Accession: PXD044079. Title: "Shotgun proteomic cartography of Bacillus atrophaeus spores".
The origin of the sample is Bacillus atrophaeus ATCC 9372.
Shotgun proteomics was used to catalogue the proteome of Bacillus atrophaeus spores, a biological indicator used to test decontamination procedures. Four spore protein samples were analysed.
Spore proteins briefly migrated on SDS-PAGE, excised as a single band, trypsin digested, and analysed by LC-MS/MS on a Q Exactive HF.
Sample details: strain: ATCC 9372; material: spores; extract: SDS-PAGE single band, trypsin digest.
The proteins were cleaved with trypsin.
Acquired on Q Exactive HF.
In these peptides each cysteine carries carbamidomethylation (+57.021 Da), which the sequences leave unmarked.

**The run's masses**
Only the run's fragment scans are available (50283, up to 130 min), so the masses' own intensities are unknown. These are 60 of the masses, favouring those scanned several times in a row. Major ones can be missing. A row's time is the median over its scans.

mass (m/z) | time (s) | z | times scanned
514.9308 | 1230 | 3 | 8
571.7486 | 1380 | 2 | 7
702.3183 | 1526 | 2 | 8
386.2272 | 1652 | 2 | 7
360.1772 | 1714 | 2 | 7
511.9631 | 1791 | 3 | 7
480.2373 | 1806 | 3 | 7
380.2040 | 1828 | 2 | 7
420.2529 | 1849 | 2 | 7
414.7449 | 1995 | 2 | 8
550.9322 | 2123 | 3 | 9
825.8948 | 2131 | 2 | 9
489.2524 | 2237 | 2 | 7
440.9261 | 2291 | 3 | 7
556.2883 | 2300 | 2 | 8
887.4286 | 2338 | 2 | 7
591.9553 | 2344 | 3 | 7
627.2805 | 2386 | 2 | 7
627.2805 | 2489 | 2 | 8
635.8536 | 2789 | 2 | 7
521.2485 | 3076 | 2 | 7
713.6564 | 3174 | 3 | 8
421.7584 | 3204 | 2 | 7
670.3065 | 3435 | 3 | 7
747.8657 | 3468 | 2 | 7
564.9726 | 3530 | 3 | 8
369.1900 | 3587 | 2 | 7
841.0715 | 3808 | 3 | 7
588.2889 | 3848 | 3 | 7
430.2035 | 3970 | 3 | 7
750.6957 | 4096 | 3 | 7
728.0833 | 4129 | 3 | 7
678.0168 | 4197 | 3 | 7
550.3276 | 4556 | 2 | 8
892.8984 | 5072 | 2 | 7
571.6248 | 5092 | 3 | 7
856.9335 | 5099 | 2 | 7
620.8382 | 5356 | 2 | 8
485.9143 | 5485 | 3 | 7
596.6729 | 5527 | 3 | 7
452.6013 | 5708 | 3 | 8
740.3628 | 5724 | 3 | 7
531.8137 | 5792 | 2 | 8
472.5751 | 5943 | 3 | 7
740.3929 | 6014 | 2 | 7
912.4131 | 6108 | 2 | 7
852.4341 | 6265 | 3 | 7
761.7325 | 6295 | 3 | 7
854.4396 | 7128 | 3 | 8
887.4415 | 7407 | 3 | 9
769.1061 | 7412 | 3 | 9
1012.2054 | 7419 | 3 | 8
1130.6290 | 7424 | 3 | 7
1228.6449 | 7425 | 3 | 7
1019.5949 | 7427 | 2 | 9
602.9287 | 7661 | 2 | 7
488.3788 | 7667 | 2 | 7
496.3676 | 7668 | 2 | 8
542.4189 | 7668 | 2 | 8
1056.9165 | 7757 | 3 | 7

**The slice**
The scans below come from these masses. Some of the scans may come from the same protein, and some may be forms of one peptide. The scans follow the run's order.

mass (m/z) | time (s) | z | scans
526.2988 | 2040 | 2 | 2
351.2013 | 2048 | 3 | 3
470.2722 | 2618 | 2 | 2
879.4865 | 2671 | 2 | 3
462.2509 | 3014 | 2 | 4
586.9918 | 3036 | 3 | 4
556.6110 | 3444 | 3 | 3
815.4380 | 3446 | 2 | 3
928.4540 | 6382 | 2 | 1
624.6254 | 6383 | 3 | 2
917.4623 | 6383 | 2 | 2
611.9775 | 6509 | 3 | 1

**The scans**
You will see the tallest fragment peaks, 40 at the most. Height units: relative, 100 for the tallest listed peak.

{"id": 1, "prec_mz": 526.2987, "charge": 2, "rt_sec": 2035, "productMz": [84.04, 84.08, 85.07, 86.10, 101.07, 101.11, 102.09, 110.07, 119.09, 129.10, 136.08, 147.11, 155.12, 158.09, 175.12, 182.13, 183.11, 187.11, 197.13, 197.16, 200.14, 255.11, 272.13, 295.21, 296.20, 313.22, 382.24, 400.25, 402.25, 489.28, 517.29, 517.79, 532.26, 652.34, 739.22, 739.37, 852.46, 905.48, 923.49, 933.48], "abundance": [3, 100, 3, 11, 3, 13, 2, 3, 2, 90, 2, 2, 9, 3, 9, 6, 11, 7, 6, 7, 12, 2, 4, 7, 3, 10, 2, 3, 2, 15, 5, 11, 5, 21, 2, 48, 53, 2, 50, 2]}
Fragment matches:
- imm(K-NH3), 84.08
- y(7)+, 852.46
- y(8)+, 923.49
- y(6)+, 739.37
- y(5)+, 652.34
- y(4)+, 489.28
- a(1)+, 101.11
- b(2)+, 200.14
- imm(L/I), 86.10
- precursor-NH3++, 517.79
- b(2)-NH3+, 183.11
- b(3)+, 313.22
- y(1)+, 175.12
- b(3)-H2O+, 295.21
- b(2)-H2O+, 182.13
- precursor-H2O++, 517.29
- y(2)-NH3+, 272.13
- b(3)-NH3+, 296.20
- b(4)+, 400.25
- y(1)-NH3+, 158.09
- y(3)+, 402.25
- imm(Y), 136.08
- b(4)-H2O+, 382.24
- y(8)-H2O+, 905.48
Top hit: KALSYSINR
P(correct): 0.99
Protein: Oligopeptide ABC transporter (Binding lipoprotein) (BATR1942_03350, A0ABM5LUU7)

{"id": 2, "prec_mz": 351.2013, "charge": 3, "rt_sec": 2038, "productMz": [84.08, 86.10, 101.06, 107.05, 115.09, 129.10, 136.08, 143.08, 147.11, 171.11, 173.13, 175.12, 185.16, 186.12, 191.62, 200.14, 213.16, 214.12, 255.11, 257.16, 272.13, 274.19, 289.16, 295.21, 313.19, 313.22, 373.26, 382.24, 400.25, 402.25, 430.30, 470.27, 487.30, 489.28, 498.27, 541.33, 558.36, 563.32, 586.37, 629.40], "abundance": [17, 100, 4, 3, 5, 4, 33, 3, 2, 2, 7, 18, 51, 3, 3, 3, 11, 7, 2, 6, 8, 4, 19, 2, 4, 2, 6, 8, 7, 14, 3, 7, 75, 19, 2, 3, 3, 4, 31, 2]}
The same neutral mass as scan 1, in a different charge state and at about the same time. Recurring here: that scan's b(2)+, b(3)+, b(4)+, y(1)+, y(3)+ and y(4)+.
Fragment matches:
- imm(L/I), 86.10
- imm(Y), 136.08
- y(4)+, 489.28
- y(2)+, 289.16
- y(1)+, 175.12
- imm(K-NH3), 84.08
- y(3)+, 402.25
- b(4)-H2O+, 382.24
- y(2)-NH3+, 272.13
- b(4)+, 400.25
- b(5)+, 563.32
- b(2)+, 200.14
- b(4)-H2O++, 191.62
- b(3)-H2O+, 295.21
- b(3)+, 313.22
Top hit: KALSYSINR
P(correct): 0.99
Protein: Oligopeptide ABC transporter (Binding lipoprotein) (BATR1942_03350, A0ABM5LUU7)

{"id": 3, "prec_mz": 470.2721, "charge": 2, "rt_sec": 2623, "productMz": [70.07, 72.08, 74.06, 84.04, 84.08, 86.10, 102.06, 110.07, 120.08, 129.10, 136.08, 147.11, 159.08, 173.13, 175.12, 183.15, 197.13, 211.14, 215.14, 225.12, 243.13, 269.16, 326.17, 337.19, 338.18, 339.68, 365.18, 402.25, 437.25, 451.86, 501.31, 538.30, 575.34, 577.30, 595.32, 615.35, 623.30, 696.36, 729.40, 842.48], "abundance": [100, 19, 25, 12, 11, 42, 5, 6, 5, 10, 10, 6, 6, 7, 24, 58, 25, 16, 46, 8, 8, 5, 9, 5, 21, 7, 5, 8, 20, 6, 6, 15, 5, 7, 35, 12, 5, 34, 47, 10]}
Fragment matches:
- imm(P), 70.07
- a(2)+, 183.15
- y(6)+, 729.40
- imm(L/I), 86.10
- y(1)+, 175.12
- imm(V), 72.08
- b(2)+, 211.14
- b(5)+, 538.30
- y(5)+, 615.35
- y(7)+, 842.48
- y(3)+, 402.25
- y(4)+, 501.31
Top hit: PLNNVNIR
P(correct): 0.99
Protein: Oligopeptide ABC transporter (Binding lipoprotein) (BATR1942_03350, A0ABM5LUU7)

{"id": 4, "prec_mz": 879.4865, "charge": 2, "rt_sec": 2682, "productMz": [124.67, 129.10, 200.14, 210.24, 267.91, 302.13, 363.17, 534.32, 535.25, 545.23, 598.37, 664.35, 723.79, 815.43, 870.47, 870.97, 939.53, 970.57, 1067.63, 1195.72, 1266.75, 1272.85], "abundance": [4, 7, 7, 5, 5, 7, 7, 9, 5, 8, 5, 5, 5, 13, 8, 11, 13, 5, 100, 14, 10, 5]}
Fragment matches:
- y(9)+, 1067.63
- y(10)+, 1195.72
- precursor-NH3++, 870.97
- y(11)+, 1266.75
- y(9)++, 534.32
- precursor-H2O++, 870.47
- b(5)-H2O+, 545.23
- b(3)+, 363.17
- internal TEA, 302.13
- y(1)-H2O+, 129.10
- internal AK, 200.14
- y(10)++, 598.37
- y(8)+, 970.57
Top hit: FNTEAKPLNNVNIRK
P(correct): 0.90
Protein: Oligopeptide ABC transporter (Binding lipoprotein) (BATR1942_03350, A0ABM5LUU7)

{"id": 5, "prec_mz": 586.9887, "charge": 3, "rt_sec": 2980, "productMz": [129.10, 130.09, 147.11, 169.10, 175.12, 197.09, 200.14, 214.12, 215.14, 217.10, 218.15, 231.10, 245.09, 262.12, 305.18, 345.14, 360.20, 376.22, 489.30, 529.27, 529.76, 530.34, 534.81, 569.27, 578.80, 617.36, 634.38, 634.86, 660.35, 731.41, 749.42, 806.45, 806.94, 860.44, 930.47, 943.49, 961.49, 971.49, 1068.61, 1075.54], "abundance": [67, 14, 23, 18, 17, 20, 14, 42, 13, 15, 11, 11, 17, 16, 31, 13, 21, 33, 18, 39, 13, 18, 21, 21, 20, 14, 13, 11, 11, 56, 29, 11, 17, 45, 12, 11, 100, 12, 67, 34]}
Fragment matches:
- y(1)-H2O+, 129.10
- y(9)+, 1068.61
- y(13)++, 749.42
- y(1)+, 147.11
- y(9)++, 534.81
- y(4)+, 530.34
- b(2)-NH3+, 245.09
- y(14)++ M+1, 806.94
- b(2)+, 262.12
- y(1)-NH3+, 130.09
- y(3)-NH3++, 200.14
- internal NTE, 345.14
- y(11)++, 634.38
- y(14)++, 806.45
Top hit: FNTEAKPLNN(+0.98)VNIRK
P(correct): 0.40
Alternative assignments: FNTEAKPLN(+0.98)NVNIRK - 0.40
Positional isomers that this scan does not fully resolve.
Protein: Oligopeptide ABC transporter (Binding lipoprotein) (BATR1942_03350, A0ABM5LUU7)

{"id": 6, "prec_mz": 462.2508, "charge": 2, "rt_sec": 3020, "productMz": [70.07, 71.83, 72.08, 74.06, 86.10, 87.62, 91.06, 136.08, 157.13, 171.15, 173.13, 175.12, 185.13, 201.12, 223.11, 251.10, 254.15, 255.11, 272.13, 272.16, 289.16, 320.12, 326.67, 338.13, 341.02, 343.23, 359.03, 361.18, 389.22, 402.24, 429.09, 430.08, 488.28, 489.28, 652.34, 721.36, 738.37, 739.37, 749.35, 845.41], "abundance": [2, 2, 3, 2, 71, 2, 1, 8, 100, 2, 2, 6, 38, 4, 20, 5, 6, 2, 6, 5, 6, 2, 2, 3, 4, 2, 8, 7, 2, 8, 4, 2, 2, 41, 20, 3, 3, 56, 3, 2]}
Relative to scan 2, this peptide measures about 128.10 Da lighter. The peaks in common include that scan's y(1)+, y(2)+, y(3)+ and y(4)+. Shifted by that mass: that scan's b(3)+ to 185.13 (b(2)+ here), b(4)+ to 272.16 (b(3)+ here).
Fragment matches:
- a(2)+, 157.13
- imm(L/I), 86.10
- y(6)+, 739.37
- y(4)+, 489.28
- b(2)+, 185.13
- internal SY-CO, 223.11
- y(5)+, 652.34
- imm(Y), 136.08
- y(3)+, 402.24
- y(6)-H2O++, 361.18
- y(2)-NH3+, 272.13
- y(1)+, 175.12
- b(3)-H2O+, 254.15
- y(2)+, 289.16
- internal SY, 251.10
- b(3)+, 272.16
- internal LS, 201.12
- y(6)-H2O+, 721.36
- internal SYS, 338.13
- internal LS-CO, 173.13
- internal SYS-H2O, 320.12
- y(5)++, 326.67
Top hit: ALSYSINR
P(correct): 0.99
Protein: Oligopeptide ABC transporter (Binding lipoprotein) (BATR1942_03350, A0ABM5LUU7)

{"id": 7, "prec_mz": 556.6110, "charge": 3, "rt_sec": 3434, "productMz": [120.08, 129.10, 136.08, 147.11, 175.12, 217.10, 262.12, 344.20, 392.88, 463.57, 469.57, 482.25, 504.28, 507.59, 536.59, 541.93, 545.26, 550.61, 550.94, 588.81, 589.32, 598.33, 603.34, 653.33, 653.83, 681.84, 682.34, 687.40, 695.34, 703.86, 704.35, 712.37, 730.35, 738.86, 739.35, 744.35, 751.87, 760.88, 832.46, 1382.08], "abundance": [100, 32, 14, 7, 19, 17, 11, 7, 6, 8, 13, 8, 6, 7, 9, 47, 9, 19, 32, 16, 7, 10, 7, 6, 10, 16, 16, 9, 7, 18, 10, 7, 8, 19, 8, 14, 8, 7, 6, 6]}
Fragment matches:
- imm(F), 120.08
- precursor-NH3+++, 550.94
- precursor-H2O+++, 550.61
- y(1)+, 175.12
- y(12)++, 703.86
- y(12)+++, 469.57
- b(2)+, 262.12
- y(11)++ M+1, 653.83
- y(5)-NH3+, 598.33
- y(13)-H2O++, 751.87
- y(13)+++, 507.59
- y(12)-NH3++, 695.34
- y(6)-NH3+, 712.37
- y(13)++, 760.88
- y(11)++, 653.33
Top hit: FNTEAKPLNNVNIR and a calcium ion in place of two protons (+37.947 Da), position not fixed by the fragments
P(correct): 0.40
Protein: Oligopeptide ABC transporter (Binding lipoprotein) (BATR1942_03350, A0ABM5LUU7), if the peptide is right

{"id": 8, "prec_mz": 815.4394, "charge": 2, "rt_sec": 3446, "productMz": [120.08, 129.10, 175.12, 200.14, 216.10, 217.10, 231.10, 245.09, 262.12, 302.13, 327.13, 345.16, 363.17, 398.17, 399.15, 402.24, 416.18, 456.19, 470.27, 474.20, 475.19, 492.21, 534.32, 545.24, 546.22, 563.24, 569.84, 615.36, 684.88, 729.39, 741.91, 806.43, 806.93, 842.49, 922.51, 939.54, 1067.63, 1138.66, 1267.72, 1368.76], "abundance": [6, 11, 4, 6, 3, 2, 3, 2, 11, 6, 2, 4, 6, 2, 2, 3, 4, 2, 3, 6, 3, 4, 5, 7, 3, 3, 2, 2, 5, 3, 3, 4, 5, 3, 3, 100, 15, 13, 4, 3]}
Compared with scan 4, this peptide measures about 128.09 Da lighter. Recurring here: that scan's b(3)+. Shifted by that mass, divided by the ion's charge: scan 4's y(8)+ to 842.49 (y(7)+ here), y(9)+ to 939.54 (y(8)+ here), y(9)++ to 470.27 (y(8)++ here), y(10)+ to 1067.63 (y(9)+ here), y(10)++ to 534.32 (y(9)++ here).
Fragment matches:
- y(8)+, 939.54
- y(9)+, 1067.63
- y(10)+, 1138.66
- b(2)+, 262.12
- b(5)-H2O+, 545.24
- b(3)+, 363.17
- internal TEA, 302.13
- internal AK, 200.14
- b(4)-H2O+, 474.20
- imm(F), 120.08
- y(9)++, 534.32
- precursor-NH3++, 806.93
- y(12)++, 684.88
- b(4)+, 492.21
- b(3)-H2O+, 345.16
- precursor-H2O++, 806.43
- y(11)+, 1267.72
- y(1)+, 175.12
- internal NTEA, 416.18
- internal NT, 216.10
- b(5)+, 563.24
- y(8)-NH3+, 922.51
- y(6)+, 729.39
- y(7)+, 842.49
- b(5)-NH3+, 546.22
- internal TE, 231.10
- y(13)++, 741.91
- y(8)++, 470.27
- y(3)+, 402.24
- y(12)+, 1368.76
- b(2)-NH3+, 245.09
- y(10)++, 569.84
- y(5)+, 615.36
Top hit: FNTEAKPLNNVNIR
P(correct): 0.99
Protein: Oligopeptide ABC transporter (Binding lipoprotein) (BATR1942_03350, A0ABM5LUU7)

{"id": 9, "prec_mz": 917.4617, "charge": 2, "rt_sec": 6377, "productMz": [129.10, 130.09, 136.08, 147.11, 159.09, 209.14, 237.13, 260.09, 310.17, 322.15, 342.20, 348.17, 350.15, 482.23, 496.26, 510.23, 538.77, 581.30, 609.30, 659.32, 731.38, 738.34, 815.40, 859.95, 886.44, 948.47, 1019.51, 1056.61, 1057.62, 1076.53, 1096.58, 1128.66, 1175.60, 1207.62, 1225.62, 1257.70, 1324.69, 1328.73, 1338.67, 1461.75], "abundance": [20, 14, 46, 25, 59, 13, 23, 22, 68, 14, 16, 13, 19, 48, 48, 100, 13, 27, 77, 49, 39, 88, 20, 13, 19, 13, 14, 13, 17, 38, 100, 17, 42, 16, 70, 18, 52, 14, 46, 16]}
Fragment matches:
- y(9)+, 1096.58
- b(5)+, 510.23
- b(7)+, 738.34
- b(6)+, 609.30
- y(10)+, 1225.62
- y(2)+, 310.17
- imm(W), 159.09
- y(11)+, 1324.69
- y(4)+, 659.32
- y(3)+, 496.26
- a(5)+, 482.23
- imm(Y), 136.08
- b(13)+, 1338.67
- b(12)+, 1175.60
- y(12)++, 731.38
- b(11)+, 1076.53
- a(6)+, 581.30
- y(1)+, 147.11
- internal HV, 237.13
- b(3)+, 260.09
- y(1)-H2O+, 129.10
- y(6)+, 815.40
- y(7)+, 886.44
- internal YW, 350.15
- y(12)+, 1461.75
- y(10)-H2O+, 1207.62
- internal YW-CO, 322.15
- b(10)+, 1019.51
- y(1)-NH3+, 130.09
- internal HV-CO, 209.14
- b(11)++, 538.77
- y(15)++, 859.95
- b(9)+, 948.47
Top hit: DGSLHVEPIAGVYWYK
P(correct): 0.99
Protein: Oligopeptide ABC transporter (Binding lipoprotein) (BATR1942_03350, A0ABM5LUU7)

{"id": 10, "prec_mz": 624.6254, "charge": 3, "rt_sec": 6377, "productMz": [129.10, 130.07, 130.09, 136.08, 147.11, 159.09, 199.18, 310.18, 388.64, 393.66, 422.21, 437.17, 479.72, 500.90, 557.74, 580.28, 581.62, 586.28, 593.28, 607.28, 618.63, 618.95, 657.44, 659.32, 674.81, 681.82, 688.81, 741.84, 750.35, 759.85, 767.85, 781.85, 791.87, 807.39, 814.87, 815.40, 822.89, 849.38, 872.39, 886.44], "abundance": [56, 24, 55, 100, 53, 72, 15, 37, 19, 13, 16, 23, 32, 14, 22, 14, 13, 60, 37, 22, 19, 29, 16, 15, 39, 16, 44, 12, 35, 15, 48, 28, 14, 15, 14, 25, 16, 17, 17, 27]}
Compared with scan 9, the neutral mass is about 37.95 Da heavier. Shared peaks include scan 9's y(1)+, y(2)+, y(4)+, y(6)+ and y(7)+. Moved by the same mass, divided by the ion's charge: scan 9's b(11)++ to 557.74, y(12)++ to 750.35.
Fragment matches:
- imm(Y), 136.08
- imm(W), 159.09
- y(15)+++, 586.28
- y(1)-H2O+, 129.10
- y(1)-NH3+, 130.09
- y(1)+, 147.11
- b(13)++, 688.81
- y(2)+, 310.18
- y(12)++, 750.35
- precursor-NH3+++, 618.95
- b(14)++, 781.85
- y(7)+, 886.44
- y(6)+, 815.40
- b(8)++, 437.17
- b(12)++, 607.28
- b(11)++, 557.74
- b(7)++, 388.64
- y(11)++, 681.82
- y(4)+, 659.32
- y(12)-NH3++, 741.84
Top hit: DGSLHVEPIAGVYWYK, carrying a calcium ion in place of two protons (+37.947 Da) at an undetermined site
P(correct): 0.90
Protein: Oligopeptide ABC transporter (Binding lipoprotein) (BATR1942_03350, A0ABM5LUU7)

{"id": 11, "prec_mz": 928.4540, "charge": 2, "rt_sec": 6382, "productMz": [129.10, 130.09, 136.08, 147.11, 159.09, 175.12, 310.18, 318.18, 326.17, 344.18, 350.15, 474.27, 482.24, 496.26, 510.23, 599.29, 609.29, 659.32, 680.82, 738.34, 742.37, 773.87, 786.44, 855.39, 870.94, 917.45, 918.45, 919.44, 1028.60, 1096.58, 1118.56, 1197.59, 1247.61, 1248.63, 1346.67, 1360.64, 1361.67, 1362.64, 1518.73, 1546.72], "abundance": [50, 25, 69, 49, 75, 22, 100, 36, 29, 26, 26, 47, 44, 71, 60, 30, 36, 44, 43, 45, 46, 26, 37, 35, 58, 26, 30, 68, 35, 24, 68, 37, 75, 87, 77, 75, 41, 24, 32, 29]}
Compared with scan 9, this peptide measures about 21.98 Da heavier. Shared peaks include that scan's b(5)+, b(6)+, y(1)+, y(2)+, y(3)+, y(4)+ and y(9)+. Moved by the same mass, divided by the ion's charge: scan 9's b(12)+ to 1197.59, b(13)+ to 1360.64, y(10)+ to 1247.61, y(11)+ to 1346.67, y(12)++ to 742.37.
Fragment matches:
- y(2)+, 310.18
- y(11)+, 1346.67
- imm(W), 159.09
- y(10)+, 1247.61
- b(13)+, 1360.64
- y(3)+, 496.26
- imm(Y), 136.08
- precursor-H2O++, 919.44
- b(5)+, 510.23
- y(15)++, 870.94
- y(1)-H2O+, 129.10
- y(1)+, 147.11
- y(12)++, 742.37
- a(5)+, 482.24
- y(4)+, 659.32
- b(13)++, 680.82
- b(12)+, 1197.59
- b(6)+, 609.29
- b(15)++, 855.39
- a(14)+, 1518.73
- b(12)++, 599.29
- b(14)+, 1546.72
- internal YW, 350.15
- b(14)++, 773.87
- y(1)-NH3+, 130.09
- y(9)+, 1096.58
Top hit: DGSLHVEPIAGVYWYK, carrying a sodium ion in place of a proton (+21.982 Da) at an undetermined site
P(correct): 0.90
Protein: Oligopeptide ABC transporter (Binding lipoprotein) (BATR1942_03350, A0ABM5LUU7)

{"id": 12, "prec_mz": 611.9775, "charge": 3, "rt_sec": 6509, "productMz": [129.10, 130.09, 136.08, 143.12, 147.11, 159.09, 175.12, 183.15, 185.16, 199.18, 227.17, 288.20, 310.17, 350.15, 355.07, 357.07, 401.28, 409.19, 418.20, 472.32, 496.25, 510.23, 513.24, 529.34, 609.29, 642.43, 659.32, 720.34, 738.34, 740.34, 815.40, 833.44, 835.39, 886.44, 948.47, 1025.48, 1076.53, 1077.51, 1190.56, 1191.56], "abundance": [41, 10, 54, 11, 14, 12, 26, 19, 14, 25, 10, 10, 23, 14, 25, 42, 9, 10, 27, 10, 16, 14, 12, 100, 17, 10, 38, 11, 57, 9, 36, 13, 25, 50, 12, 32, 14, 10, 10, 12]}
Same neutral mass as scan 9, in a different charge state, but 2 min later. Recurring here: that scan's b(9)+, b(11)+, y(1)+, y(2)+, y(3)+, y(4)+, y(6)+ and y(7)+.
Fragment matches:
- b(7)+, 738.34
- imm(Y), 136.08
- y(7)+, 886.44
- y(1)-H2O+, 129.10
- y(4)+, 659.32
- y(6)+, 815.40
- b(8)++, 418.20
- b(8)+, 835.39
- y(2)+, 310.17
- b(6)+, 609.29
- y(3)+, 496.25
- y(1)+, 147.11
- b(11)+, 1076.53
- b(5)+, 510.23
- internal YW, 350.15
- imm(W), 159.09
- b(9)+, 948.47
- y(1)-NH3+, 130.09
- b(8)-H2O++, 409.19
Top hit: DGSLHVEPIAGVYWYK
P(correct): 0.99
Protein: Oligopeptide ABC transporter (Binding lipoprotein) (BATR1942_03350, A0ABM5LUU7)
Likely also present: KLLDYAEAGDNIGALLR, charge 3, m/z 611.34; its peaks: y(1)+ 175.12, y(2)+ 288.20, y(3)+ 401.28, y(4)+ 472.32, y(5)+ 529.34, y(6)+ 642.43, b(11)+ 1190.56

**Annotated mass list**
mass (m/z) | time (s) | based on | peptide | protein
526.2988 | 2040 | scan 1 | KALSYSINR | Oligopeptide ABC transporter (Binding lipoprotein) (A0ABM5LUU7)
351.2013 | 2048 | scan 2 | KALSYSINR | Oligopeptide ABC transporter (Binding lipoprotein) (A0ABM5LUU7)
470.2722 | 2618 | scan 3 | PLNNVNIR | Oligopeptide ABC transporter (Binding lipoprotein) (A0ABM5LUU7)
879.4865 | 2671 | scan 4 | FNTEAKPLNNVNIRK | Oligopeptide ABC transporter (Binding lipoprotein) (A0ABM5LUU7)
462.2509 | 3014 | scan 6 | ALSYSINR | Oligopeptide ABC transporter (Binding lipoprotein) (A0ABM5LUU7)
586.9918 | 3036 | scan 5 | FNTEAKPLNN(+0.98)VNIRK (site uncertain) | Oligopeptide ABC transporter (Binding lipoprotein) (A0ABM5LUU7)
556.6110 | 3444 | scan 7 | FNTEAKPLNNVNIR plus a calcium ion in place of two protons (+37.947 Da), site not determined (only a guess) | Oligopeptide ABC transporter (Binding lipoprotein) (A0ABM5LUU7), if the peptide is right
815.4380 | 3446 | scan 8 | FNTEAKPLNNVNIR | Oligopeptide ABC transporter (Binding lipoprotein) (A0ABM5LUU7)
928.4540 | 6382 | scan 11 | DGSLHVEPIAGVYWYK, carrying a sodium ion in place of a proton (+21.982 Da) at an undetermined site | Oligopeptide ABC transporter (Binding lipoprotein) (A0ABM5LUU7)
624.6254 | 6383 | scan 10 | DGSLHVEPIAGVYWYK + a calcium ion in place of two protons (+37.947 Da) (site open) | Oligopeptide ABC transporter (Binding lipoprotein) (A0ABM5LUU7)
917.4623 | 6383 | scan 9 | DGSLHVEPIAGVYWYK | Oligopeptide ABC transporter (Binding lipoprotein) (A0ABM5LUU7)
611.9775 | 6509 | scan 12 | DGSLHVEPIAGVYWYK | Oligopeptide ABC transporter (Binding lipoprotein) (A0ABM5LUU7)

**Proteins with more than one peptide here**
- Scans 1, 2, 3, 4, 5, 6, 8, 9, 10, 11 and 12: 6 peptides of Oligopeptide ABC transporter (Binding lipoprotein) (BATR1942_03350, A0ABM5LUU7). These scans cover residues 289-327 of its 545 residues. Scan 7 may belong here too.